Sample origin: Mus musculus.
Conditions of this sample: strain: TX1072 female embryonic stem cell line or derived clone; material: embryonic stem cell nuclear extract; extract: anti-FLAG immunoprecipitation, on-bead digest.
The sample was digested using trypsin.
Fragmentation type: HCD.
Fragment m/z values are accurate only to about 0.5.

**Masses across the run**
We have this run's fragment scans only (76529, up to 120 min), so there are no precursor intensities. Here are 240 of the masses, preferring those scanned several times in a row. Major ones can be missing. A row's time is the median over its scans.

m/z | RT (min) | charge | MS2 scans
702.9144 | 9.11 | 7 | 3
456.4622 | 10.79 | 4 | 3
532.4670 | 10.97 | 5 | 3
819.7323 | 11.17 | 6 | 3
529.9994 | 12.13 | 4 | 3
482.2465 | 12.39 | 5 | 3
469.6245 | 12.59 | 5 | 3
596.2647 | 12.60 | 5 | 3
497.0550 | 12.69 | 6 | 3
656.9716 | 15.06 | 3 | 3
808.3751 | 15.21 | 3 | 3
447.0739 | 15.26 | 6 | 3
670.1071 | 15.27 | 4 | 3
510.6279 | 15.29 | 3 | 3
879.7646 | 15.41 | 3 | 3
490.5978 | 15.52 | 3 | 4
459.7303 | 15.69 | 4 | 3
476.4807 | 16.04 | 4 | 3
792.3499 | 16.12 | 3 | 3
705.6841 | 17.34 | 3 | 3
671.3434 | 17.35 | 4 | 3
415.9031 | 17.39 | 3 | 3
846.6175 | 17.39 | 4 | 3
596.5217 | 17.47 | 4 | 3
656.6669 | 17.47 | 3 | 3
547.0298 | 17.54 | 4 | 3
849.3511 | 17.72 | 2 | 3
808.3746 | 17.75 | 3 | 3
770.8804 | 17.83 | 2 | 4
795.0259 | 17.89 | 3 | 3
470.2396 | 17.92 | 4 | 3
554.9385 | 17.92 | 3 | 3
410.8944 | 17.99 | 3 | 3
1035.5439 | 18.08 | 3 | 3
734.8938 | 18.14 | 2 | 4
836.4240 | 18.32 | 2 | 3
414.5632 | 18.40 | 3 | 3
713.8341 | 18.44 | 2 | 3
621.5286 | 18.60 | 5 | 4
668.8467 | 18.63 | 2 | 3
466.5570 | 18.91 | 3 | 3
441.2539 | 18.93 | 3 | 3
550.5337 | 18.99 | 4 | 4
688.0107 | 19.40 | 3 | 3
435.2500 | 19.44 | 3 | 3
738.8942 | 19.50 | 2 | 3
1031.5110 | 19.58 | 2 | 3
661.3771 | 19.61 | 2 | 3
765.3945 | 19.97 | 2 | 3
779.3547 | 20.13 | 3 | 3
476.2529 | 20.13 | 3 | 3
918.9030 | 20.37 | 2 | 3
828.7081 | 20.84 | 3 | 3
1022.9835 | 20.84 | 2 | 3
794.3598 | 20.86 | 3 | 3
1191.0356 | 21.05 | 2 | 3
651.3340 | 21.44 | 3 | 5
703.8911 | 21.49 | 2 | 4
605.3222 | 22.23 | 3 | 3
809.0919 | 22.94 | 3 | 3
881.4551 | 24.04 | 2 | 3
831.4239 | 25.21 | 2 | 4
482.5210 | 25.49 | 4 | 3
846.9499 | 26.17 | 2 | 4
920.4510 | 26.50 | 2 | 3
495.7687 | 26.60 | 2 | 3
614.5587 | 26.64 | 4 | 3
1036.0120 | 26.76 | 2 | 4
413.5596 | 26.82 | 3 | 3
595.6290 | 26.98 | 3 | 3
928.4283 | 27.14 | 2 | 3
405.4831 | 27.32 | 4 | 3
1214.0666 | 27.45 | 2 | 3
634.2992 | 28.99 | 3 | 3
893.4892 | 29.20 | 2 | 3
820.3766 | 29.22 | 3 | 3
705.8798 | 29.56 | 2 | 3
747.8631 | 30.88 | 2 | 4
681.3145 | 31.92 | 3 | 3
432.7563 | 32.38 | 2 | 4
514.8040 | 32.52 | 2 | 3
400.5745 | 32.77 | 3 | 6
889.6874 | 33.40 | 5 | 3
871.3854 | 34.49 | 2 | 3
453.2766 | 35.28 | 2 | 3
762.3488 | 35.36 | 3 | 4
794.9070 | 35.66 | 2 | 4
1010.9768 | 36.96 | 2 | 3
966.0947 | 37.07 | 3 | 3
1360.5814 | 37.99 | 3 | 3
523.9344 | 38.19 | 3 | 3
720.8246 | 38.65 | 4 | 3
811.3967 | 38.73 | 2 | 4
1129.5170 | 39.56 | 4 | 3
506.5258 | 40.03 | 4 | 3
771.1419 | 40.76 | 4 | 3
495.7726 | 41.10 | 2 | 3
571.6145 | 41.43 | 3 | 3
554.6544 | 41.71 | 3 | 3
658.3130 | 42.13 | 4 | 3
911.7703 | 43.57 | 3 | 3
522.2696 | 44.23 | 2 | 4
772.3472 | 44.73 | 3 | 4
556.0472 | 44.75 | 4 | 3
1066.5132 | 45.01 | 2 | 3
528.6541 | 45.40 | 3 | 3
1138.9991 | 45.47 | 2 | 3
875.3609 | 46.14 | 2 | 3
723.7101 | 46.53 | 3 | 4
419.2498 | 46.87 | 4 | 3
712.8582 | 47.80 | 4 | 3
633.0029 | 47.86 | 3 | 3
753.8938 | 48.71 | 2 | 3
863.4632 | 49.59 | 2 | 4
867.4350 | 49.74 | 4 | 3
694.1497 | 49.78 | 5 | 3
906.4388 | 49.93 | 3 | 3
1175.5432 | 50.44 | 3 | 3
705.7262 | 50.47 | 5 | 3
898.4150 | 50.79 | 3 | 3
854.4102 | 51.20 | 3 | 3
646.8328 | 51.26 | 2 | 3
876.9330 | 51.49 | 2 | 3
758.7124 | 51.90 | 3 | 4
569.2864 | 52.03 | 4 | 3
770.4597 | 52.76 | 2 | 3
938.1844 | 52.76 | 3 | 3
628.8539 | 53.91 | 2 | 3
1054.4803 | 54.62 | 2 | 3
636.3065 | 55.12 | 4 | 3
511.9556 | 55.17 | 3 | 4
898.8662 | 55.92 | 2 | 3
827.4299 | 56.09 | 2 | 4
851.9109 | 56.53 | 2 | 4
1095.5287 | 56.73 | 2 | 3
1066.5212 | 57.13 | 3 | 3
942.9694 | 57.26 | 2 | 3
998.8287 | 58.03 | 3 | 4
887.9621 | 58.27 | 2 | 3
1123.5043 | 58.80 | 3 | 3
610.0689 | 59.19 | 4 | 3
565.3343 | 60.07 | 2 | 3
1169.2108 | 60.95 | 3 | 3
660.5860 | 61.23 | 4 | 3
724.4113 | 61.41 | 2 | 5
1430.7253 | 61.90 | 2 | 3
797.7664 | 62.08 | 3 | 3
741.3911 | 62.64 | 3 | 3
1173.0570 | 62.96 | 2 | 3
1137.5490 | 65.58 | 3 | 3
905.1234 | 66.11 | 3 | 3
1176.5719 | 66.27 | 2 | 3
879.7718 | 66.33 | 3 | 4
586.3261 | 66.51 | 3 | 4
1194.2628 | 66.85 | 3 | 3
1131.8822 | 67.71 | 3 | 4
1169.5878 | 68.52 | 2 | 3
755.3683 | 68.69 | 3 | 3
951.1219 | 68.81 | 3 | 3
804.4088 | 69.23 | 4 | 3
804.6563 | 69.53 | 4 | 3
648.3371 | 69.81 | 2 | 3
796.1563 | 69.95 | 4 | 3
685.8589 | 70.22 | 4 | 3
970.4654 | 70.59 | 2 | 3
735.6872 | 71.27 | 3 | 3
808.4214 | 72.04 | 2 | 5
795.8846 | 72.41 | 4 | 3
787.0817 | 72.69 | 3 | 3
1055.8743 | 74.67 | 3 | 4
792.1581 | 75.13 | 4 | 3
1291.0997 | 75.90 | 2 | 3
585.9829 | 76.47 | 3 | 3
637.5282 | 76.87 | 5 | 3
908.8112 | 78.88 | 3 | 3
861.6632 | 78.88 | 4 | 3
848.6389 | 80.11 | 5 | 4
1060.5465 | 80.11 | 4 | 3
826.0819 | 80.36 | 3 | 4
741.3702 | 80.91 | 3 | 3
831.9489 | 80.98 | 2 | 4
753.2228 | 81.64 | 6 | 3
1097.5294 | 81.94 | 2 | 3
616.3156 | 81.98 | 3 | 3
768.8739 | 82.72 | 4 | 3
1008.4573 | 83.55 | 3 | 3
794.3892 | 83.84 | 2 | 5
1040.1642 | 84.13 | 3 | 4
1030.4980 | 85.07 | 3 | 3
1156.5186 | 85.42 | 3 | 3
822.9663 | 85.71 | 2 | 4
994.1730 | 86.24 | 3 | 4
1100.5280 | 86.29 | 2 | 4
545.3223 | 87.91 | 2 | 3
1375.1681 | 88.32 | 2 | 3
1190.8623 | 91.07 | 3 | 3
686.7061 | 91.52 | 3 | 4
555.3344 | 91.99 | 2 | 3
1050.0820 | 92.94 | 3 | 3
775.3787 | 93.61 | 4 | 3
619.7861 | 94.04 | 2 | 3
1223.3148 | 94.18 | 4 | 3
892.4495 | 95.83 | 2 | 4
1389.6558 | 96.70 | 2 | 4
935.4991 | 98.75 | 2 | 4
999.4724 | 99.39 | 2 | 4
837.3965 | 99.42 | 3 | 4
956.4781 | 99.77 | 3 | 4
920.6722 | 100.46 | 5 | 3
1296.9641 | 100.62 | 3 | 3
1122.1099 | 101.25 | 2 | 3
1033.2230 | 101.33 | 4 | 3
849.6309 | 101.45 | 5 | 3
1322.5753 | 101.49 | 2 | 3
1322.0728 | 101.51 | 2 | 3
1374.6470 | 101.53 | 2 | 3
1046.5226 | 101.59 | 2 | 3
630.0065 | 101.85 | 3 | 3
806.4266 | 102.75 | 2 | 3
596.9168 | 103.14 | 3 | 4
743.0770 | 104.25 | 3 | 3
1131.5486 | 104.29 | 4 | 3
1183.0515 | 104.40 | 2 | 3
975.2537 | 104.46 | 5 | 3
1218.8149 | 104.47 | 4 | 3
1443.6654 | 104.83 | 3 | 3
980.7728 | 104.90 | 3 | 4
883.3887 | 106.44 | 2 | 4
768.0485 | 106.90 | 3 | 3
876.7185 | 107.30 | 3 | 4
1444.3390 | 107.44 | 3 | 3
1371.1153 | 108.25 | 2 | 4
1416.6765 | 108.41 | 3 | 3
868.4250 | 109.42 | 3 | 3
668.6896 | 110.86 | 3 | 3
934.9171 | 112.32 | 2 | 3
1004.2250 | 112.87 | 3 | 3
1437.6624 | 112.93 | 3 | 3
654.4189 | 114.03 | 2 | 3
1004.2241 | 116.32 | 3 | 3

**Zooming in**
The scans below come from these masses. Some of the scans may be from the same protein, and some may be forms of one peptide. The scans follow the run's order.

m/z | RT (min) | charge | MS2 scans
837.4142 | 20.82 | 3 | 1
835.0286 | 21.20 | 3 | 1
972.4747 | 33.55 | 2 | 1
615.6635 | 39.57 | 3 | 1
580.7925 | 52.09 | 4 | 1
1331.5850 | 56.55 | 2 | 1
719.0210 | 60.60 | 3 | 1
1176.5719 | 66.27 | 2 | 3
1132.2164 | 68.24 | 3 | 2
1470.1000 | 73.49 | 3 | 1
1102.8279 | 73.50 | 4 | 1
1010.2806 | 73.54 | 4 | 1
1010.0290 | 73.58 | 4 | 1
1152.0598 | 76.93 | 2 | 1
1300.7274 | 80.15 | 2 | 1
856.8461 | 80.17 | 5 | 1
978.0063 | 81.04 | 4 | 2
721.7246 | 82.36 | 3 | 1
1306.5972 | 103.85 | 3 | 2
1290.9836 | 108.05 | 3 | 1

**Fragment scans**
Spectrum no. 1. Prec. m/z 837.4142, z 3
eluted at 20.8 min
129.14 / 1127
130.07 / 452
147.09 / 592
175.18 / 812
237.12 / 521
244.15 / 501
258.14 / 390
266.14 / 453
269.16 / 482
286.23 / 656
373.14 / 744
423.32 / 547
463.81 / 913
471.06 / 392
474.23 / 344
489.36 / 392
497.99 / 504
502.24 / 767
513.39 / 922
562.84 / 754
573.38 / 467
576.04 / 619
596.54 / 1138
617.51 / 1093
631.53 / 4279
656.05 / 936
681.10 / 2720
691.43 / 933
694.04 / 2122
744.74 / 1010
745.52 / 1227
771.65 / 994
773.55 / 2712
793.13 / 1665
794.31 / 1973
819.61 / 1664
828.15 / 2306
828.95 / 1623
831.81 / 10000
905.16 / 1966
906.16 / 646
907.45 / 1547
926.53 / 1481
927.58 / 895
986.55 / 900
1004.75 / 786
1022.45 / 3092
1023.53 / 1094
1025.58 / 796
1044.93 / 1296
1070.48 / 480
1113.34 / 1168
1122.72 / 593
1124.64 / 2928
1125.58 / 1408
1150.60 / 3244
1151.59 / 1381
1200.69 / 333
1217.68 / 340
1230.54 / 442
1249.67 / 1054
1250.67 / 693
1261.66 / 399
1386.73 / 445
Labelled peaks: y1 +R = 175.18; y9 = 907.45; y10 +D = 1022.45; y11 +K = 1150.60; y11²⁺ = 576.04; y12 +V = 1249.67; y13 +H = 1386.73; y13²⁺ = 694.04; y15²⁺ +VV = 793.13; y20²⁺ = 1044.93; y21²⁺ +H = 1113.34; b2 +ER = 286.23; b3 +H = 423.32; b8 = 926.53; b8²⁺ = 463.81; b9 +V = 1025.58; b9²⁺ = 513.39; b10 +V = 1124.64; b10²⁺ = 562.84; b11 +H = 1261.66; b11²⁺ = 631.53; b12²⁺ +V = 681.10; b13²⁺ +K = 744.74; b2-NH3 = 269.16; b4-H2O = 502.24; precursor-H2O³⁺ = 831.81; b8+i = 927.58; y10+i = 1023.53; b10+i = 1125.58; y11+i = 1151.59; y12+i = 1250.67
Assignment: ERHPGSFDVVHVKDANGNGFATR
ID confidence: 0.90
Other possibilities: none in contention
Source protein: a variant or close relative of Small ribosomal subunit protein eS4 (Rps4x, P62702)

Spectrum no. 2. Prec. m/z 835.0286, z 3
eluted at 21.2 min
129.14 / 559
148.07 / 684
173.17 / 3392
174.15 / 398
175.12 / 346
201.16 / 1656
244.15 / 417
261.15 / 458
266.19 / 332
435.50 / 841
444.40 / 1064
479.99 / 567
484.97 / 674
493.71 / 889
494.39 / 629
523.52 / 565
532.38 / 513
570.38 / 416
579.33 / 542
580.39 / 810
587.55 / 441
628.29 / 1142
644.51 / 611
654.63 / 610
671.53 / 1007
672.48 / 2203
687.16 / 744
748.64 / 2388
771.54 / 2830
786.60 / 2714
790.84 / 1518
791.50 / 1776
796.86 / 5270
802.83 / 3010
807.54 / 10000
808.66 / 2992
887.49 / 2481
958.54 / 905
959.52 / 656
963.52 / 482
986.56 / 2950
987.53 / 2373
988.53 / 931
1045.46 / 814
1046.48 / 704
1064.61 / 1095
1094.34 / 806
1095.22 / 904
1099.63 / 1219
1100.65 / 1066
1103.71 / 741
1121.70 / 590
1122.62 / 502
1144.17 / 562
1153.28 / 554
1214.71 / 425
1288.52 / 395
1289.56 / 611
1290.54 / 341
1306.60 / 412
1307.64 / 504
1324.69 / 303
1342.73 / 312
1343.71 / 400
Labelled peaks: y1 +E = 148.07; y2 +L = 261.15; y5 +HDD = 628.29; b2 +TV = 201.16; b8 = 887.49; b8²⁺ = 444.40; b9 +V = 986.56; b9²⁺ = 493.71; b10 +I = 1099.63; b12 +NE = 1342.73; b18²⁺ = 1064.61; b19³⁺ +D = 748.64; y9-H3PO4²⁺ = 532.38; y11-H3PO4 = 1306.60; b5-NH3 = 570.38; b12-H2O = 1324.69; b14-H2O²⁺ = 796.86; a2 = 173.17; precursor-H3PO4³⁺ = 802.83; b9+i = 987.53; b10+i = 1100.65
Assignment: TVETRDGQVINETS(ph)QHHDDLE
ID confidence: 0.75
Other possibilities: TVETRDGQVINET(ph)SQHHDDLE, 0.20
Source protein: Vimentin (Vim, P20152)

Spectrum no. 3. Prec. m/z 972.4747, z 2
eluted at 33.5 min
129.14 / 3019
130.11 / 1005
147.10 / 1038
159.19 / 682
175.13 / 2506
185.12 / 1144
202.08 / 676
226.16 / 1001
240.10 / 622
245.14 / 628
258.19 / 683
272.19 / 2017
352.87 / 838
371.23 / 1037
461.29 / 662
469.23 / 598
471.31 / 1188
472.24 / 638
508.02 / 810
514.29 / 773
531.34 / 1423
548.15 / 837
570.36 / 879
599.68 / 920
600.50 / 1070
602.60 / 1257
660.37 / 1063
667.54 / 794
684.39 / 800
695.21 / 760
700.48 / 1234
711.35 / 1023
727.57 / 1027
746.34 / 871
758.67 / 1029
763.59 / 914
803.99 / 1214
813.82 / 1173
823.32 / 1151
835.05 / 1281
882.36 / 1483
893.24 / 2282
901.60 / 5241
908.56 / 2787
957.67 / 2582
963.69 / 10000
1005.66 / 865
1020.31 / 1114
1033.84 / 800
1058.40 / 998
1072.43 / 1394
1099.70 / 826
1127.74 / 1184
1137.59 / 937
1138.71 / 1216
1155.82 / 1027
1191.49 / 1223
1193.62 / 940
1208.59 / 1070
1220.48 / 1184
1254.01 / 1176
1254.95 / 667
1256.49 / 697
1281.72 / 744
Labelled peaks: y1 +R = 175.13; y4 +SRL = 531.34; y5 +E = 660.37; y18²⁺ = 901.60; b3 +AAP = 240.10; b9 = 684.39; b14-H2O = 1137.59; a15 = 1256.49; precursor-H2O²⁺ = 963.69
Assignment: AAPSAGSAAAAAEEEESRLR
ID confidence: 0.90
Other possibilities: none in contention
Source protein: U3 small nucleolar RNA-associated protein 18 homolog (Utp18, Q5SSI6)

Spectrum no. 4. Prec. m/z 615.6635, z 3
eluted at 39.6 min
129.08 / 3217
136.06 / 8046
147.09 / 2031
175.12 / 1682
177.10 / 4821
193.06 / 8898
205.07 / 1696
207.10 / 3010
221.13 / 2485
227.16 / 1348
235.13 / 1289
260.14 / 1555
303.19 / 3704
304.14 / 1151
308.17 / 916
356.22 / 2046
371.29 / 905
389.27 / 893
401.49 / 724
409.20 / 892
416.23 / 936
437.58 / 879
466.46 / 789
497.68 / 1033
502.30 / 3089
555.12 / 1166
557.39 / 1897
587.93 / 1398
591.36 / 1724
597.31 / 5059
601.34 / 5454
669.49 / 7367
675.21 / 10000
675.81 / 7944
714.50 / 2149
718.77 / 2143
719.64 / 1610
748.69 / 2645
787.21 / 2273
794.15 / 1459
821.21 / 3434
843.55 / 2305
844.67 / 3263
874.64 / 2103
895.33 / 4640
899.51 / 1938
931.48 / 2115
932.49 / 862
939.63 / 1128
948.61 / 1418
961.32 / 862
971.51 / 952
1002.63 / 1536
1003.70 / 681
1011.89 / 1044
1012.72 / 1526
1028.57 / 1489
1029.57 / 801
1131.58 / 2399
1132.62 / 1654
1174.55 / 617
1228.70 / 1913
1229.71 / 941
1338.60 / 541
Labelled peaks: y1 +R = 175.12; y3 +QI = 416.23; y5 +GQ = 601.34; y6 +I = 714.50; y7 +E = 843.55; y9 +GA = 971.51; y10 +G = 1028.57; b2²⁺ +VR = 129.08; b3²⁺ +P = 177.10; b7²⁺ = 409.20; b8 +G = 874.64; b9 +G = 931.48; b9²⁺ = 466.46; b10 +A = 1002.63; b11 +E = 1131.58; y11-NH3 = 1174.55; b11-H2O²⁺ = 557.39; immonium Y = 136.06; b9+i = 932.49; b10+i = 1003.70; y10+i = 1029.57; b11+i = 1132.62
Assignment: VRPCVVYGGAEIGQQIR
ID confidence: 0.99
Other possibilities: none in contention
Source protein: ATP-dependent RNA helicase DDX3X (Ddx3x, Q62167)

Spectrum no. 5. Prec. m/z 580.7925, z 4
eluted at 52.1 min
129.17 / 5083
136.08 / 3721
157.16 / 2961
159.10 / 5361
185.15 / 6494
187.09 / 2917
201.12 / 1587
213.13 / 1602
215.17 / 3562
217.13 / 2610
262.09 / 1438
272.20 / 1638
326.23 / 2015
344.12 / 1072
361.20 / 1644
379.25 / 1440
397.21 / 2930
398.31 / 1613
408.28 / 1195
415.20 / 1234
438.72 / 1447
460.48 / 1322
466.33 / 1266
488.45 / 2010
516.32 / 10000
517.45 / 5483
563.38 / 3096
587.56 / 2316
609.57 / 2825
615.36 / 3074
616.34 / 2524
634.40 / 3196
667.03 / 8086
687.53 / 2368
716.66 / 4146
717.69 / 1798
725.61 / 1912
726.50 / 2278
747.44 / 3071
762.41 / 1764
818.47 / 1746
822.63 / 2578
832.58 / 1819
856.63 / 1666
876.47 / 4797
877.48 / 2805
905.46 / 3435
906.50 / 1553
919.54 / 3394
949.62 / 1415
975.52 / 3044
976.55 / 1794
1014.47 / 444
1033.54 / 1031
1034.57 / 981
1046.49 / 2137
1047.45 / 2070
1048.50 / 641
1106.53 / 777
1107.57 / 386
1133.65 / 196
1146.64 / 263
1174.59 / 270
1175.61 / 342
Labelled peaks: y6 = 747.44; y8 +GT = 905.46; y9 +K = 1033.54; y10 +L = 1146.64; y11²⁺ +A = 609.57; y12²⁺ +D = 667.03; y13²⁺ +V = 716.66; y15²⁺ +CE = 832.58; b11 = 1174.59; y1-H2O = 157.16; a4 = 415.20; y8+i = 906.50
Assignment: QVQSLTCEVDALKGTNESLER
ID confidence: 0.90
Other possibilities: none in contention
Source protein: Vimentin (Vim, P20152)

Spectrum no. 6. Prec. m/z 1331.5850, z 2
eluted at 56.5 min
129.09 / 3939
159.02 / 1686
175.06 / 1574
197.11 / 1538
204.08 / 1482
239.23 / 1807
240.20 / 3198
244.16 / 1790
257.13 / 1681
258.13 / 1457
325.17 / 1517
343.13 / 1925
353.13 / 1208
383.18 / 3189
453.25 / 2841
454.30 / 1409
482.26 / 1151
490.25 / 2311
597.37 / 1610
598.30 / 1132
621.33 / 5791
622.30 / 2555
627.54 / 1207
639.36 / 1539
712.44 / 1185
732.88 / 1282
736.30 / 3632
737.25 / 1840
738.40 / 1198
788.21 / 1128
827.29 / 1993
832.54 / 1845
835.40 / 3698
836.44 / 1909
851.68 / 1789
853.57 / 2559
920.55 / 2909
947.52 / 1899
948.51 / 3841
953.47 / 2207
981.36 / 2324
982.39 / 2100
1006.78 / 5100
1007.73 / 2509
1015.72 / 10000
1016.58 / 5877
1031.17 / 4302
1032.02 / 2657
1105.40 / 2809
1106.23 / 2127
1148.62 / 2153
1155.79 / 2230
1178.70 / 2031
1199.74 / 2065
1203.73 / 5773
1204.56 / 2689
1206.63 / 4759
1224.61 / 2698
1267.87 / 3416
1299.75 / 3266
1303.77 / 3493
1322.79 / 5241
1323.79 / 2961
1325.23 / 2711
Labelled peaks: y1 +R = 175.06; y4 +SNN = 490.25; y5 +M = 621.33; y6 +D = 736.30; y7 +V = 835.40; y8 +I = 948.51; y10 +EE = 1206.63; y18²⁺ = 1105.40; y20²⁺ +PV = 1203.73; y21²⁺ +Q = 1267.87; b2 +KQ = 257.13; b4 +PV = 453.25; b5 +W = 639.36; b7 +VD = 853.57; b2-H2O = 239.23; b2-NH3 = 240.20; precursor-H2O²⁺ = 1322.79; immonium W = 159.02; y6+i = 737.25
Assignment: KQPVWVDEDDEDEEIVDMSNNR
ID confidence: 0.99
Other possibilities: none in contention
Source protein: U3 small nucleolar RNA-associated protein 18 homolog (Utp18, Q5SSI6)

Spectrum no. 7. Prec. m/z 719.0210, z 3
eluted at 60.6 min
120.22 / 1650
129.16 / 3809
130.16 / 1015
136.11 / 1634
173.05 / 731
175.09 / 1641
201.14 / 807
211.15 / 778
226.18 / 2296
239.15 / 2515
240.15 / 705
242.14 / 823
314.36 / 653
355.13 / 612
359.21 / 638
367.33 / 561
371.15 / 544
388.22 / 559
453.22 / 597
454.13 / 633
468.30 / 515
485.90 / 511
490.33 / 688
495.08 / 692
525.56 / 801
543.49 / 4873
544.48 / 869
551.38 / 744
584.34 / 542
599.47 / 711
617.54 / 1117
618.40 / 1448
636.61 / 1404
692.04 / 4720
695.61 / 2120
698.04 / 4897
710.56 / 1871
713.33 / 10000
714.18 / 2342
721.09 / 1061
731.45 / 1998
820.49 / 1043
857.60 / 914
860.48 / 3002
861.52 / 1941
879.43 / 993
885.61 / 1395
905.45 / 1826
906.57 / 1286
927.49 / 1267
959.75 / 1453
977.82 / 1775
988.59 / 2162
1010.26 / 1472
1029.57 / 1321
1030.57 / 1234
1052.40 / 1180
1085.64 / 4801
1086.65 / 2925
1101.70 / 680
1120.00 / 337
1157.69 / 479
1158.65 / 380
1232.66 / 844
Labelled peaks: y1 +R = 175.09; y3 +LA = 359.21; y4 +M = 490.33; y5 +Q = 618.40; y6 +I = 731.45; y7 +E = 860.48; y8 +K = 988.59; y8²⁺ = 495.08; y9 +P = 1085.64; y9²⁺ = 543.49; y10 +F = 1232.66; y15²⁺ = 885.61; b2 +HT = 239.15; b10²⁺ = 584.34; b8-H2O = 905.45; a2 = 211.15; y7+i = 861.52; b8-H2O+i = 906.57; y9+i = 1086.65
Assignment: HTM(ox)MFSATFPKEIQMLAR
ID confidence: 0.65
Other possibilities: HTMM(ox)FSATFPKEIQMLAR, 0.30
Source protein: ATP-dependent RNA helicase DDX3X (Ddx3x, Q62167) (or a close relative)

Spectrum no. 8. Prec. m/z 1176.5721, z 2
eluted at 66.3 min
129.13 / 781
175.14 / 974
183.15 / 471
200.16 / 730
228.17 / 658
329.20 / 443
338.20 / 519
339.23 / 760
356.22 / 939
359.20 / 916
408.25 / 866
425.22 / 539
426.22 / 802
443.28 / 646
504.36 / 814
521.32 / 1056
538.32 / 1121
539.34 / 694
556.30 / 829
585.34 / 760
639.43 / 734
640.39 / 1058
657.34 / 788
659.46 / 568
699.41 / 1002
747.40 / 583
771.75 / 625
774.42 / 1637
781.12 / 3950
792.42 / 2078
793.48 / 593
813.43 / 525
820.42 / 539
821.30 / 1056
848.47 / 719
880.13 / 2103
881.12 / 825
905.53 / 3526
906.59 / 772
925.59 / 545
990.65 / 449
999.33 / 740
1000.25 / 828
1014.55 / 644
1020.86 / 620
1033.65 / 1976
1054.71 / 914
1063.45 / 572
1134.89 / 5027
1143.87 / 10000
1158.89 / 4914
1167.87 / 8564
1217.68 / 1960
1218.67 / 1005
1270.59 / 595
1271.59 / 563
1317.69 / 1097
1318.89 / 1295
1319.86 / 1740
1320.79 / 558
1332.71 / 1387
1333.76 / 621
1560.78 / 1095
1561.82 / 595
Against scan 5, the neutral mass is about 31.99 Da heavier. Recurring here: scan 5's y6, y8 and y9.
Labelled peaks: y1 +R = 175.14; y4 +SLE = 504.36; y6 +NE = 747.40; y7 +T = 848.47; y8 +G = 905.53; y9 +K = 1033.65; y11 +AL = 1217.68; y12 +D = 1332.71; y14 +EV = 1560.78; y14²⁺ = 781.12; b2 +QV = 228.17; b3 +Q = 356.22; b4 +S = 443.28; b5 +L = 556.30; b6 +T = 657.34; b7 +C(diox) = 792.42; b3-H2O = 338.20; b3-NH3 = 339.23; b4-H2O = 425.22; b4-NH3 = 426.22; b5-H2O = 538.32; b6-H2O = 639.43; b6-NH3 = 640.39; b7-H2O = 774.42; a2 = 200.16; precursor-H2O²⁺ = 1167.87; b7+i = 793.48; y8+i = 906.59; y11+i = 1218.67; y12+i = 1333.76; y14+i = 1561.82
Assignment: QVQSLTC(diox)EVDALKGTNESLER
ID confidence: 0.90
Other possibilities: none in contention
Source protein: Vimentin (Vim, P20152)

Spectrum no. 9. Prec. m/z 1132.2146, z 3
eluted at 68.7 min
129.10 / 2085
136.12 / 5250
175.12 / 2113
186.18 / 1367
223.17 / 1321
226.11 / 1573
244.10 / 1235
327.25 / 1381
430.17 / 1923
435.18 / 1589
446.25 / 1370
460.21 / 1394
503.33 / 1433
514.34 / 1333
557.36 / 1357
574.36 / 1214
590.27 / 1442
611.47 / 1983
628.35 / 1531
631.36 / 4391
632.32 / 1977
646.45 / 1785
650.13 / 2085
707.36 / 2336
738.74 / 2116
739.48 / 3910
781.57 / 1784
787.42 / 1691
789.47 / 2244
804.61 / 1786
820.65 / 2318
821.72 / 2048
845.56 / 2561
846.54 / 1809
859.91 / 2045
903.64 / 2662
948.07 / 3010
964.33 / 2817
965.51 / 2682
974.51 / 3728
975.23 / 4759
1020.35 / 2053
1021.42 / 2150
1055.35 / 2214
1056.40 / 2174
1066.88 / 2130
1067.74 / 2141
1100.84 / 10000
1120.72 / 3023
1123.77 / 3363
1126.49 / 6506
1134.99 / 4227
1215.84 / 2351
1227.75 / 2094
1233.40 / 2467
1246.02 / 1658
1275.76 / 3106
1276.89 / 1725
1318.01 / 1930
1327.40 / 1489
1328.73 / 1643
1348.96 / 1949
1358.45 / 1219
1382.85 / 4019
Labelled peaks: y1 +R = 175.12; y4 +SLA = 446.25; y6 +NA = 631.36; y8 +VD = 845.56; y15³⁺ = 574.36; b11 = 1358.45; b21²⁺ = 1275.76; b23²⁺ +VD = 1382.85; b2-NH3 = 226.11; precursor-H2O³⁺ = 1126.49
Assignment: LQ(deam)EEMLQREEAESTLQSFRQDVDNASLAR
ID confidence: 0.60
Other possibilities: none in contention
Source protein: Vimentin (Vim, P20152), if the peptide is right

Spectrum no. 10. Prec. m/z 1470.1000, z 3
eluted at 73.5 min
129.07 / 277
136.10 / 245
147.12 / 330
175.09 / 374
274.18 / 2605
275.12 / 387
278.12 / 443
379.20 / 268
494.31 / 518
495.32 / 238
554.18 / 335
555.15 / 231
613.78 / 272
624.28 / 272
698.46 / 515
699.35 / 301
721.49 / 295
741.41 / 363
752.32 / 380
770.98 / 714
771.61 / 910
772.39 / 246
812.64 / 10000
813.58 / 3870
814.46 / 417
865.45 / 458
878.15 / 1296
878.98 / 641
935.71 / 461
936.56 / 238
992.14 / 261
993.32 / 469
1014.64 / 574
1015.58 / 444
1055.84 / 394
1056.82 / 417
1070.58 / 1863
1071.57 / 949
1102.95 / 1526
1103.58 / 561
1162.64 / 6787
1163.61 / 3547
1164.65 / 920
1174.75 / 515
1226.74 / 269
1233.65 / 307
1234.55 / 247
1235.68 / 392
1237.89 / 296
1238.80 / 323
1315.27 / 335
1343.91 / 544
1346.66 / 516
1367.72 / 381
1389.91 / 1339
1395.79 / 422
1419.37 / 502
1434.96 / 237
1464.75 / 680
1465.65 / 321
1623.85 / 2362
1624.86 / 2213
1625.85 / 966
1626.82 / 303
Labelled peaks: y1 +R = 175.09; y2 +V = 274.18; y9 = 1014.64; y11 +PD = 1226.74; y13²⁺ +SK = 721.49; y14²⁺ +V = 770.98; y16²⁺ +VD = 878.15; y17²⁺ +D = 935.71; y35³⁺ = 1343.91; b3 +KLH = 379.20; b4 +D = 494.31; b6 +EE = 752.32; b7 +I = 865.45; b10 +QEL = 1235.68; b11-NH3 = 1346.66; b23-H2O²⁺ = 1367.72; y9+i = 1015.58
Assignment: KLHDEEIQELQAQIQEQHVQIDVDVSKPDLTAALRDVR with an M+1 precursor
ID confidence: 0.50
Other possibilities: KLHDEEIQELQAQIQEQHVQ(deam)IDVDVSKPDLTAALRDVR, 0.15; KLHDEEIQELQAQIQEQ(deam)HVQIDVDVSKPDLTAALRDVR, 0.05; KLHDEEIQELQAQIQ(deam)EQHVQIDVDVSKPDLTAALRDVR, 0.05
Source protein: Vimentin (Vim, P20152), if the peptide is right

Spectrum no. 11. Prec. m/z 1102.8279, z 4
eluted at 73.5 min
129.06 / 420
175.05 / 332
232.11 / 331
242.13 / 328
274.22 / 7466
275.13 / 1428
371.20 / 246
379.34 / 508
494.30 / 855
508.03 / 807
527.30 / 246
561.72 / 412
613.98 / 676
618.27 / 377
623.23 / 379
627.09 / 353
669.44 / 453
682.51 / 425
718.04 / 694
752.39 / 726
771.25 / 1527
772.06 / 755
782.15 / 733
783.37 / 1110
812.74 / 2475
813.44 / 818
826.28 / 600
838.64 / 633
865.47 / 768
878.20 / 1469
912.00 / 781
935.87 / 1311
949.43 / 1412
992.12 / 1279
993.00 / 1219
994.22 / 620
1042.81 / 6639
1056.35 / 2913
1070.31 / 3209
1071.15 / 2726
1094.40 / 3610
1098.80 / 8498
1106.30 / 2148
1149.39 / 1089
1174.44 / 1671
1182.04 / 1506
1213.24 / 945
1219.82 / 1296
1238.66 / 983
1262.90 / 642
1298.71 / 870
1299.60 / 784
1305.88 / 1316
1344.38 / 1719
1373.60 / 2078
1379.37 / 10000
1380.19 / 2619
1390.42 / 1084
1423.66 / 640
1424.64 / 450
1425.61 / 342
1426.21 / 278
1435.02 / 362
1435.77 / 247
Labelled peaks: y1 +R = 175.05; y2 +V = 274.22; y9²⁺ = 508.03; y11²⁺ +PD = 613.98; y14²⁺ +VSK = 771.25; y16²⁺ +VD = 878.20; y17²⁺ +D = 935.87; y19²⁺ +QI = 1056.35; y21²⁺ +HV = 1174.44; y22²⁺ +Q = 1238.66; y25³⁺ +IQE = 949.43; y31³⁺ = 1182.04; b2 +KL = 242.13; b3 +H = 379.34; b4 +D = 494.30; b5 +E = 623.23; b6 +E = 752.39; b7 +I = 865.47; b9²⁺ +QE = 561.72; b10²⁺ +L = 618.27; b11²⁺ +Q = 682.51; b12²⁺ +A = 718.04; b13²⁺ +Q = 782.15; b14²⁺ +I = 838.64; b19²⁺ = 1149.39; b20²⁺ +Q = 1213.24; y3-H2O = 371.20; y4-H2O = 527.30; y21³⁺ or y7-NH3 = 783.37; y26³⁺ or y18²⁺ = 992.12
Assignment: KLHDEEIQELQAQIQEQHVQIDVDVSKPDLTAALRDVR with an M+1 precursor
ID confidence: 0.50
Other possibilities: KLHDEEIQELQAQIQEQHVQ(deam)IDVDVSKPDLTAALRDVR, 0.20; KLHDEEIQELQAQIQEQ(deam)HVQIDVDVSKPDLTAALRDVR, 0.05
Source protein: Vimentin (Vim, P20152), if the peptide is right

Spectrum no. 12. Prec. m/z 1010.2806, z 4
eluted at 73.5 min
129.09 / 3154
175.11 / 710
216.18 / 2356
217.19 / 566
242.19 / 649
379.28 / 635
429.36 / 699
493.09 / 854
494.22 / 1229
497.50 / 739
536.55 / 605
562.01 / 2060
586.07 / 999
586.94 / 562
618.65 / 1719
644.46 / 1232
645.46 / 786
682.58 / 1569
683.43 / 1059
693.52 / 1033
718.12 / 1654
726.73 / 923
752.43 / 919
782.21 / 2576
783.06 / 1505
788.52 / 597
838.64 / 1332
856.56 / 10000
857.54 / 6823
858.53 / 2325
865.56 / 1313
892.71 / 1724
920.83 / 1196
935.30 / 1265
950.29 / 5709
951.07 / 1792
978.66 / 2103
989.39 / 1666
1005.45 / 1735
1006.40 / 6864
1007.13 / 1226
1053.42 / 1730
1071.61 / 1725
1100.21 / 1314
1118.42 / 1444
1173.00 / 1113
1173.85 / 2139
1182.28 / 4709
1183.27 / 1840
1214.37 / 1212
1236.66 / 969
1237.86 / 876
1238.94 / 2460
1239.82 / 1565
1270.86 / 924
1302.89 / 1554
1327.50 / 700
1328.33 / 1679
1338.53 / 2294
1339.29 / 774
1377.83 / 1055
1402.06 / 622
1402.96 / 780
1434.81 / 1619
Labelled peaks: y1 +R = 175.11; y6 = 644.46; y8 +PD = 856.56; y9²⁺ +K = 493.09; y10 +S = 1071.61; y10²⁺ = 536.55; y11²⁺ +V = 586.07; y17²⁺ = 920.83; y18²⁺ +H = 989.39; y19²⁺ +Q = 1053.42; y21³⁺ +QE = 788.52; y25²⁺ = 1402.06; b2 +KL = 242.19; b3 +H = 379.28; b4 +D = 494.22; b6 +EE = 752.43; b7 +I = 865.56; b8²⁺ +Q = 497.50; b9²⁺ +E = 562.01; b10²⁺ +L = 618.65; b11²⁺ +Q = 682.58; b12 +A = 1434.81; b12²⁺ = 718.12; b22²⁺ = 1327.50; b14²⁺ or y8-H2O = 838.64; y8+i = 857.54
Assignment: KLHDEEIQELQAQIQEQHVQIDVDVSKPDLTAALR with an M+1 precursor
ID confidence: 0.45
Other possibilities: KLHDEEIQELQAQIQEQ(deam)HVQIDVDVSKPDLTAALR, 0.15; KLHDEEIQELQAQIQEQHVQ(deam)IDVDVSKPDLTAALR, 0.15
Source protein: Vimentin (Vim, P20152), if the peptide is right

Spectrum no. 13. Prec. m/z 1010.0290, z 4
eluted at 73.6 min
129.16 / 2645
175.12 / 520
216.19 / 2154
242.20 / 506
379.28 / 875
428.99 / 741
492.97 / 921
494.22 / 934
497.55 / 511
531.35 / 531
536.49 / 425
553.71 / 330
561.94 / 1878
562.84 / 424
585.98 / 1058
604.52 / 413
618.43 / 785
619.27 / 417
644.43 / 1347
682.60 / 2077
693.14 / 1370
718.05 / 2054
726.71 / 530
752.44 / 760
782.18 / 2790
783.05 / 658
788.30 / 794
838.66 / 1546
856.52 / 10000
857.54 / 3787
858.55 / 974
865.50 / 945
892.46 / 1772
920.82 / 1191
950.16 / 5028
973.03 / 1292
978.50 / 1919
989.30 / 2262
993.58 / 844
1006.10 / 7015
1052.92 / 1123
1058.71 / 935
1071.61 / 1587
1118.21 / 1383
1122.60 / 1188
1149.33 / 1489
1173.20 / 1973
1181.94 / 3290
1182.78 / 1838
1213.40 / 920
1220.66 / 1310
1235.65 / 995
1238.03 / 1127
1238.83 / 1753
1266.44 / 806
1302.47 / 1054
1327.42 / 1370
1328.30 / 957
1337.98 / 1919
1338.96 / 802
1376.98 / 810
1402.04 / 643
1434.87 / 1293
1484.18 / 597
Labelled peaks: y1 +R = 175.12; y5 = 531.35; y6 +L = 644.43; y8 +PD = 856.52; y8²⁺ = 428.99; y9²⁺ +K = 492.97; y10 +S = 1071.61; y10²⁺ = 536.49; y11²⁺ +V = 585.98; y13²⁺ +VD = 693.14; y17²⁺ = 920.82; y18²⁺ +H = 989.30; y21²⁺ +QEQ = 1181.94; y21³⁺ = 788.30; y22²⁺ +I = 1238.03; y23²⁺ +Q = 1302.47; y24²⁺ +A = 1337.98; y24³⁺ = 892.46; y25²⁺ +Q = 1402.04; y32³⁺ = 1220.66; b2 +KL = 242.20; b3 +H = 379.28; b4 +D = 494.22; b6 +EE = 752.44; b7 +I = 865.50; b8 +Q = 993.58; b8²⁺ = 497.55; b9 +E = 1122.60; b9²⁺ = 561.94; b10 +L = 1235.65; b10²⁺ = 618.43; b11²⁺ +Q = 682.60; b12²⁺ +A = 718.05; b14²⁺ +QI = 838.66; b19²⁺ = 1149.33; b20²⁺ +Q = 1213.40; b22²⁺ +ID = 1327.42; b23²⁺ +V = 1376.98; b25²⁺ +DV = 1484.18; y8+i = 857.54
Assignment: KLHDEEIQELQAQIQEQHVQIDVDVSKPDLTAALR
ID confidence: 0.99
Other possibilities: none in contention
Source protein: Vimentin (Vim, P20152)

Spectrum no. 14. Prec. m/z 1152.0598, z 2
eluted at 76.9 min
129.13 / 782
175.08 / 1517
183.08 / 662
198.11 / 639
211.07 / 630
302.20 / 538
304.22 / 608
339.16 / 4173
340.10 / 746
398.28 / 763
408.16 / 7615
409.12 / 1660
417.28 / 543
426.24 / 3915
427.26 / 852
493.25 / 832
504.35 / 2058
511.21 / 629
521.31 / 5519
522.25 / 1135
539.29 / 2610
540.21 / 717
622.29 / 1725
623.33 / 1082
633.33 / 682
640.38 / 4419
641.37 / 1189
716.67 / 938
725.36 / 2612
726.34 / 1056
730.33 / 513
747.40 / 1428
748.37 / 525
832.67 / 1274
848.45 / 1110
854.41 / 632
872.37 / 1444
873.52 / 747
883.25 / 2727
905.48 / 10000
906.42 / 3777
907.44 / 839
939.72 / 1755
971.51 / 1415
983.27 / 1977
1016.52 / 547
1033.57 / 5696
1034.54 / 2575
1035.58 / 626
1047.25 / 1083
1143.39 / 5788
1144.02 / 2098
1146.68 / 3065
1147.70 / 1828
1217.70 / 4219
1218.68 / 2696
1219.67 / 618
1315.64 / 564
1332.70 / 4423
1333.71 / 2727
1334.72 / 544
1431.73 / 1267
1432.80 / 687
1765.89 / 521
Against scan 5, this peptide measures about 17.04 Da lighter. Shared peaks include scan 5's y6, y8, y9, y10, y13²⁺ and y15²⁺.
Labelled peaks: y1 +R = 175.08; y2 +E = 304.22; y3 +L = 417.28; y4 +S = 504.35; y5 +E = 633.33; y6 +N = 747.40; y7 +T = 848.45; y8 +G = 905.48; y9 +K = 1033.57; y10 +L = 1146.68; y11 +A = 1217.70; y12 +D = 1332.70; y13 +V = 1431.73; y13²⁺ = 716.67; y15²⁺ +CE = 832.67; y16²⁺ +T = 883.25; y17²⁺ +L = 939.72; y18²⁺ +S = 983.27; y19²⁺ +Q = 1047.25; b2 +(pyro)-QV = 211.07; b3 +Q = 339.16; b4 +S = 426.24; b5 +L = 539.29; b6 +T = 640.38; b8 +CE = 872.37; b9 +V = 971.51; y6-NH3 = 730.33; y9-NH3 = 1016.52; y12-NH3 = 1315.64; b4-H2O = 408.16; b5-H2O = 521.31; b6-H2O = 622.29; b7-H2O = 725.36; b8-H2O = 854.41; a2 = 183.08; a4 = 398.28; a5 = 511.21; precursor-H2O²⁺ = 1143.39; b4-H2O+i = 409.12; b4+i = 427.26; b5+i = 540.21; b6+i = 641.37; y6+i = 748.37; b8+i = 873.52; y8+i = 906.42; y9+i = 1034.54; y10+i = 1147.70; y11+i = 1218.68; y12+i = 1333.71; y13+i = 1432.80
Assignment: (pyro)-QVQSLTCEVDALKGTNESLER
ID confidence: 0.99
Other possibilities: none in contention
Source protein: Vimentin (Vim, P20152)

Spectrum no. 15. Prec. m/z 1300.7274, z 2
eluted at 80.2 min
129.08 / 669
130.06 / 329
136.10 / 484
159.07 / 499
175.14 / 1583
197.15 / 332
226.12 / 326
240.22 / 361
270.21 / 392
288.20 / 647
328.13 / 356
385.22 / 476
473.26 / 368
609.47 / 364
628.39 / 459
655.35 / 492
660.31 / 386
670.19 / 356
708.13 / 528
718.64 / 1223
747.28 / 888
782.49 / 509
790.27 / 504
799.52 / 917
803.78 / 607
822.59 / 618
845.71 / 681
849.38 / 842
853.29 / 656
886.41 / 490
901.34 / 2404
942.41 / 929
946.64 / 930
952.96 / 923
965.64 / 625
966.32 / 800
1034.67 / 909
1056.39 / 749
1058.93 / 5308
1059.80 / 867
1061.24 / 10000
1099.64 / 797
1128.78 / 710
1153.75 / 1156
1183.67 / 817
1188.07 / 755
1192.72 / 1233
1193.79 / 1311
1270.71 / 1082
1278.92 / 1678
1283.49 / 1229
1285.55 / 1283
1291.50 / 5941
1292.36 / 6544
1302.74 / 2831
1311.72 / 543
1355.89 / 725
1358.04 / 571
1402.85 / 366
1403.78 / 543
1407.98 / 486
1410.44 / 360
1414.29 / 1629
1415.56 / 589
Labelled peaks: y1 +R = 175.14; y2 +L = 288.20; y9 = 1034.67; y12 +LPL = 1358.04; y16²⁺ = 901.34; y17²⁺ +E = 965.64; y19²⁺ +GE = 1058.93; b7 = 799.52; b8 +S = 886.41; b12 = 1355.89; y2-H2O = 270.21; y3-NH3 = 385.22; b7-NH3 = 782.49; precursor-H2O²⁺ = 1291.50
Assignment: KLLEGEESRISLPLPTFSSLNLR with an M+1 precursor
ID confidence: 0.90
Other possibilities: none in contention
Source protein: Vimentin (Vim, P20152)

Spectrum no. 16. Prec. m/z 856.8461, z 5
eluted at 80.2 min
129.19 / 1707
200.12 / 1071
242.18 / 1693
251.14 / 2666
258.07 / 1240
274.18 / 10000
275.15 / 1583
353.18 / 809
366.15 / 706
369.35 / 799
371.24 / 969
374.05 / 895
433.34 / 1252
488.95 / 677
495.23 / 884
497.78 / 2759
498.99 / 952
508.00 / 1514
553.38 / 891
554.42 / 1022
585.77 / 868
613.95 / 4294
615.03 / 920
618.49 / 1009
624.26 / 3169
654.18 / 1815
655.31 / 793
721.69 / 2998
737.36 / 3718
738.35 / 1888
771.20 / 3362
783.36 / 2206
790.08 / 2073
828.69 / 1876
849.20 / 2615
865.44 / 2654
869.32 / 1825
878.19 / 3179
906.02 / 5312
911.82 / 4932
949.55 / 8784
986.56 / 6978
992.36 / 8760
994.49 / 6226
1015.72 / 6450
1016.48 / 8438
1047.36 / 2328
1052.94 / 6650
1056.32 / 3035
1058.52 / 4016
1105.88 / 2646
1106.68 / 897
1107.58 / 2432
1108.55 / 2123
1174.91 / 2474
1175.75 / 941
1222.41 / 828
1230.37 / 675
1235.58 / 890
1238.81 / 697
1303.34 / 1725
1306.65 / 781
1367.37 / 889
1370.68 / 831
Labelled peaks: y2 +VR = 274.18; y9²⁺ = 508.00; y11²⁺ +PD = 613.95; y13²⁺ +SK = 721.69; y14²⁺ +V = 771.20; y15²⁺ +D = 828.69; y16²⁺ +V = 878.19; y18²⁺ +ID = 992.36; y19²⁺ +Q = 1056.32; y20²⁺ +V = 1105.88; y24³⁺ = 911.82; y25³⁺ +I = 949.55; y27³⁺ +AQ = 1015.72; y28³⁺ +Q = 1058.52; b2 +LH = 251.14; b3 +D = 366.15; b4 +E = 495.23; b5 +E = 624.26; b6 +I = 737.36; b6²⁺ = 369.35; b7 +Q = 865.44; b7²⁺ = 433.34; b8 +E = 994.49; b8²⁺ = 497.78; b9 +L = 1107.58; b9²⁺ = 554.42; b10 +Q = 1235.58; b10²⁺ = 618.49; b11 +A = 1306.65; y3-H2O = 371.24; b8-H2O²⁺ = 488.95; y21³⁺ or y7-NH3 = 783.36; b6+i = 738.35; b9+i = 1108.55
Assignment: LHDEEIQELQAQIQEQHVQIDVDVSKPDLTAALRDVR with an M+1 precursor
ID confidence: 0.75
Other possibilities: LHDEEIQELQAQIQEQHVQ(deam)IDVDVSKPDLTAALRDVR, 0.05
Source protein: Vimentin (Vim, P20152), if the peptide is right

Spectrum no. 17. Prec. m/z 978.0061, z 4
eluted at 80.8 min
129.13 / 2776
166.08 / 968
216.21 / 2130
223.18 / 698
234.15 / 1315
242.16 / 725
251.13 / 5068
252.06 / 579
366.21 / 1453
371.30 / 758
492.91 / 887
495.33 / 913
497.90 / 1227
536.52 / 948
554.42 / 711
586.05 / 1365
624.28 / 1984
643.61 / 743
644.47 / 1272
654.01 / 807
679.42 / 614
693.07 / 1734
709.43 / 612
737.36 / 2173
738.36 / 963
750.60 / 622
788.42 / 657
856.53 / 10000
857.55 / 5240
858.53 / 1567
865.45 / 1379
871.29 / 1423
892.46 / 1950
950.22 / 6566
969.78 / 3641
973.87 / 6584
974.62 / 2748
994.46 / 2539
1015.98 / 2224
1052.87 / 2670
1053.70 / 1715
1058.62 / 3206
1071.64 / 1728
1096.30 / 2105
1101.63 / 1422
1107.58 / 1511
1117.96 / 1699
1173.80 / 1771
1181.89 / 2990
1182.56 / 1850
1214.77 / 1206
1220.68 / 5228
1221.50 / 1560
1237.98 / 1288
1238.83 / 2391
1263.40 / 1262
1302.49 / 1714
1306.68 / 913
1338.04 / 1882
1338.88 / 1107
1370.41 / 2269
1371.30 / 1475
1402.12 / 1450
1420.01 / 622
Relative to scan 13, the neutral mass is about 128.09 Da lighter. Recurring here: that scan's y21²⁺, y21³⁺, y22²⁺, y23²⁺, y24²⁺, y24³⁺, y25²⁺ and y32³⁺. Moved by the same mass: that scan's b3 to 251.13 (b2 here), b4 to 366.21 (b3 here), b6 to 624.28 (b5 here), b7 to 737.36 (b6 here), b8 to 865.45 (b7 here).
Labelled peaks: y6 = 644.47; y8 +PD = 856.53; y9²⁺ +K = 492.91; y10 +S = 1071.64; y10²⁺ = 536.52; y11²⁺ +V = 586.05; y12²⁺ +D = 643.61; y13²⁺ +V = 693.07; y14²⁺ +D = 750.60; y16²⁺ +QI = 871.29; y20²⁺ = 1117.96; y21²⁺ +Q = 1181.89; y21³⁺ = 788.42; y22²⁺ +I = 1237.98; y23²⁺ +Q = 1302.49; y24²⁺ +A = 1338.04; y24³⁺ = 892.46; y25²⁺ +Q = 1402.12; y28³⁺ +QEL = 1058.62; y29³⁺ +I = 1096.30; y32³⁺ +DEE = 1220.68; b2 +LH = 251.13; b3 +D = 366.21; b4 +E = 495.33; b5 +E = 624.28; b6 +I = 737.36; b7 +Q = 865.45; b8 +E = 994.46; b8²⁺ = 497.90; b9 +L = 1107.58; b9²⁺ = 554.42; b11 +QA = 1306.68; b21²⁺ = 1263.40; b23²⁺ +VD = 1370.41; b24²⁺ +V = 1420.01; y7-H2O²⁺ = 371.30; a2 = 223.18; precursor-H2O⁴⁺ = 973.87; b6+i = 738.36; y8+i = 857.55
Assignment: LHDEEIQELQAQIQEQHVQIDVDVSKPDLTAALR
ID confidence: 0.99
Other possibilities: none in contention
Source protein: Vimentin (Vim, P20152)

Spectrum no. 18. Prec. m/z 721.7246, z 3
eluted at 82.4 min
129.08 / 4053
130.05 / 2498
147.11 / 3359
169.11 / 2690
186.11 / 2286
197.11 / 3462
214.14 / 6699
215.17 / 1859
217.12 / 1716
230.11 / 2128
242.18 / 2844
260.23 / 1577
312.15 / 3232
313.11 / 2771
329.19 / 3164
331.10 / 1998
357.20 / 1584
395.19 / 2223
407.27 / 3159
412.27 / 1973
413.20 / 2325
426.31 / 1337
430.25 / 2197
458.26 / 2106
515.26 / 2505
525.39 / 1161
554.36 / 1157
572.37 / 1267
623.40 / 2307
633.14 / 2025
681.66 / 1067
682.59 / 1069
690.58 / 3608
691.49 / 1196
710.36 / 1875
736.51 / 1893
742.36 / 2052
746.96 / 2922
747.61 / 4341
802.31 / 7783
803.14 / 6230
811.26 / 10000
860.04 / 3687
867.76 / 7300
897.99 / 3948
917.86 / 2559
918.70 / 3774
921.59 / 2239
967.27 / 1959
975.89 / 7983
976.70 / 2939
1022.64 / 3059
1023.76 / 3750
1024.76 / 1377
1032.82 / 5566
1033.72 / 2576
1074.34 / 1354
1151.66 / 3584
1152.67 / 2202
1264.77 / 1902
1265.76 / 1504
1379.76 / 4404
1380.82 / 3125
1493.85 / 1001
Labelled peaks: y1 +K = 147.11; y2 +I = 260.23; y3 +F = 407.27; y5 +TD = 623.40; y6 +I = 736.51; y8 +GK = 921.59; y9 +T = 1022.64; y10 +E = 1151.66; y11 +L = 1264.77; y11²⁺ = 633.14; y12 +D = 1379.76; y12²⁺ = 690.58; y13²⁺ +I = 746.96; y14²⁺ +Q = 811.26; y15²⁺ +I = 867.76; y16²⁺ +T = 917.86; y17²⁺ +D = 975.89; y18²⁺ +N = 1032.82; b2 +VN = 214.14; b3 +D = 329.19; b4 +T = 430.25; y1-H2O = 129.08; y2-H2O = 242.18; b2-NH3 = 197.11; b4-H2O = 412.27; b4-NH3 = 413.20; b5-H2O = 525.39; a2 = 186.11; a5 = 515.26; b3-NH3 or y5²⁺ = 312.15; y10+i = 1152.67; y11+i = 1265.76; y12+i = 1380.82
Assignment: VNDTIQIDLETGKITDFIK
ID confidence: 0.99
Other possibilities: none in contention
Source protein: Small ribosomal subunit protein eS4 (Rps4x, P62702)

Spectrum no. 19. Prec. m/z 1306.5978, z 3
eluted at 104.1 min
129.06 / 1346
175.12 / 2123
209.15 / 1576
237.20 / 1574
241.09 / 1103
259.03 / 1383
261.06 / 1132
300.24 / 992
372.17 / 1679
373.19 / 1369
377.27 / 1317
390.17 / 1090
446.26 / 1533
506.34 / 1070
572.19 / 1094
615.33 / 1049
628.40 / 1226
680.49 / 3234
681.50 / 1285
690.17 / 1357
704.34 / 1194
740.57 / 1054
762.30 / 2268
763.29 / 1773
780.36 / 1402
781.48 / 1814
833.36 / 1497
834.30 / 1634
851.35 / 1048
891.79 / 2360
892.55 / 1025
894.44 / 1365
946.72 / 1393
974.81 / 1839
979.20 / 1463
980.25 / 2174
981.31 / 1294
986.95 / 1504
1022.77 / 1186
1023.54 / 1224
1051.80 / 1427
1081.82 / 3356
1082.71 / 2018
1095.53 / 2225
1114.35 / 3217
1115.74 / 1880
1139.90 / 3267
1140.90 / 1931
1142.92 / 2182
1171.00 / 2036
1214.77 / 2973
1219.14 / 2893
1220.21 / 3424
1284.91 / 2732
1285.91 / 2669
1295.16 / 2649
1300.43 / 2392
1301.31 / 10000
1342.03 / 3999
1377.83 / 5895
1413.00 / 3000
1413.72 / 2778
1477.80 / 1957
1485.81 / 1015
Labelled peaks: y1 +R = 175.12; y3 +MA = 377.27; y4 +E = 506.34; y7 +MKE = 894.44; y16²⁺ = 974.81; y18²⁺ +TI = 1081.82; y21²⁺ +YED = 1284.91; y22²⁺ +N = 1342.03; y23²⁺ +A = 1377.83; y24²⁺ +A = 1413.00; y25²⁺ +E = 1477.80; y26³⁺ +L = 1023.54; y31³⁺ = 1220.21; b2 +EM = 261.06; b3 +E = 390.17; b6 +ENF = 780.36; b7 +A = 851.35; b3-H2O = 372.17; b6-H2O = 762.30; b7-H2O = 833.36; b7-NH3 = 834.30; b20-H2O²⁺ = 1139.90
Assignment: EMEENFALEAANYEDTIGRLQDEIQNMKEEMAR
ID confidence: 0.98
Other possibilities: none in contention
Source protein: Vimentin (Vim, P20152) (or a close relative)

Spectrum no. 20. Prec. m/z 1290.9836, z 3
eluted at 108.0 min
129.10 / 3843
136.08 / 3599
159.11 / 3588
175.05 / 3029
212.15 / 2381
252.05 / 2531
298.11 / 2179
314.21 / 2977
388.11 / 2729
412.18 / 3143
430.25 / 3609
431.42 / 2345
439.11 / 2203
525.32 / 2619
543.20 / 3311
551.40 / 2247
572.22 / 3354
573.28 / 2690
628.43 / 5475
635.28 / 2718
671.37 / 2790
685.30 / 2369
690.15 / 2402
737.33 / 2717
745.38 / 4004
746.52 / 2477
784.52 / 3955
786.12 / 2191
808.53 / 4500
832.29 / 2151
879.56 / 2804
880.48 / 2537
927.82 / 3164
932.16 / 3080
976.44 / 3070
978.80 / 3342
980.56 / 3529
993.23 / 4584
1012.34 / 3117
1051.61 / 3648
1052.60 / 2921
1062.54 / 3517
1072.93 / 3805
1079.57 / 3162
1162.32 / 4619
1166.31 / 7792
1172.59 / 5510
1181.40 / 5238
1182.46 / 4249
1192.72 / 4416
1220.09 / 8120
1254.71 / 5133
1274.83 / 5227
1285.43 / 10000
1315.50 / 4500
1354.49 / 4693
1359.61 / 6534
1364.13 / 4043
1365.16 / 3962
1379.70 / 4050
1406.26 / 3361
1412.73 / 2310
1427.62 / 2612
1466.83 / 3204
Labelled peaks: y1 +R = 175.05; y10 = 976.44; y11 +C = 1079.57; y12 +L = 1192.72; y18²⁺ = 927.82; y22²⁺ = 1166.31; y25²⁺ +GKI = 1315.50; y34³⁺ = 1220.09; b4 = 430.25; b5 +I = 543.20; b6 +Q = 671.37; b7 +I = 784.52; b13 = 1427.62; b22²⁺ = 1254.71; b5-H2O = 525.32; precursor-H2O³⁺ = 1285.43
Assignment: VNDTIQIDLETGKITDFIKFDTGNLCMVTGGAN(deam)LGR
ID confidence: 0.50
Other possibilities: VNDTIQIDLETGKITDFIKFDTGNLCMVTGGANLGR(cit), 0.05
Source protein: Small ribosomal subunit protein eS4 (Rps4x, P62702), if the peptide is right

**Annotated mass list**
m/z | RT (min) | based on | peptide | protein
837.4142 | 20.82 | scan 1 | ERHPGSFDVVHVKDANGNGFATR | a variant or close relative of Rps4x
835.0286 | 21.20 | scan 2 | TVETRDGQVINETS(ph)QHHDDLE (site uncertain) | Vim
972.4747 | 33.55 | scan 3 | AAPSAGSAAAAAEEEESRLR | Utp18
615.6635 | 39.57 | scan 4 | VRPCVVYGGAEIGQQIR | Ddx3x
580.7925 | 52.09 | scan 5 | QVQSLTCEVDALKGTNESLER | Vim
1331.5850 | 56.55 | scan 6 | KQPVWVDEDDEDEEIVDMSNNR | Utp18
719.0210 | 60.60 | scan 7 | HTM(ox)MFSATFPKEIQMLAR (site uncertain) | Ddx3x (or a close relative)
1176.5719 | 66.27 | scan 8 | QVQSLTC(diox)EVDALKGTNESLER | Vim
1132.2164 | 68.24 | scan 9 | LQ(deam)EEMLQREEAESTLQSFRQDVDNASLAR (uncertain) | Vim, if the peptide is right
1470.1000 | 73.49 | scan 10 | KLHDEEIQELQAQIQEQHVQIDVDVSKPDLTAALRDVR with an M+1 precursor (uncertain) | Vim, if the peptide is right
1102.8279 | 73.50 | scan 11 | KLHDEEIQELQAQIQEQHVQIDVDVSKPDLTAALRDVR with an M+1 precursor (uncertain) | Vim, if the peptide is right
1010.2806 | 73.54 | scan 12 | KLHDEEIQELQAQIQEQHVQIDVDVSKPDLTAALR with an M+1 precursor (only a guess) | Vim, if the peptide is right
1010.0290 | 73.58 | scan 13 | KLHDEEIQELQAQIQEQHVQIDVDVSKPDLTAALR | Vim
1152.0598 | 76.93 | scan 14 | (pyro)-QVQSLTCEVDALKGTNESLER | Vim
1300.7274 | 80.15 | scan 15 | KLLEGEESRISLPLPTFSSLNLR with an M+1 precursor | Vim
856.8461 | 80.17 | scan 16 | LHDEEIQELQAQIQEQHVQIDVDVSKPDLTAALRDVR with an M+1 precursor (uncertain) | Vim, if the peptide is right
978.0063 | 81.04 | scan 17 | LHDEEIQELQAQIQEQHVQIDVDVSKPDLTAALR | Vim
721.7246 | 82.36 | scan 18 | VNDTIQIDLETGKITDFIK | Rps4x
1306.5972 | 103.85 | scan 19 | EMEENFALEAANYEDTIGRLQDEIQNMKEEMAR | Vim (or a close relative)
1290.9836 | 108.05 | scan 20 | VNDTIQIDLETGKITDFIKFDTGNLCMVTGGAN(deam)LGR (uncertain) | Rps4x, if the peptide is right

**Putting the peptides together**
- Scans 1 and 18: 2 peptides of Small ribosomal subunit protein eS4 (Rps4x, P62702) or of its close relatives. Scan 20 may belong here too.
- Scans 2, 5, 8, 13, 14, 15, 17 and 19: 6 peptides of Vimentin (Vim, P20152). These scans cover residues 236-270, 322-342, 346-378, 402-424 and 446-466 of its 466 residues. 1 of the peptides could also come from a close relative. Scans 9, 10, 11, 12 and 16 may belong here too.
- Scans 3 and 6: 2 peptides of U3 small nucleolar RNA-associated protein 18 homolog (Utp18, Q5SSI6). These scans cover residues 48-67 and 133-154 of its 552 residues.
- Scans 4 and 7: 2 peptides of ATP-dependent RNA helicase DDX3X (Ddx3x, Q62167). These scans cover residues 295-311 and 377-394 of its 662 residues. 1 of the peptides could also come from a close relative.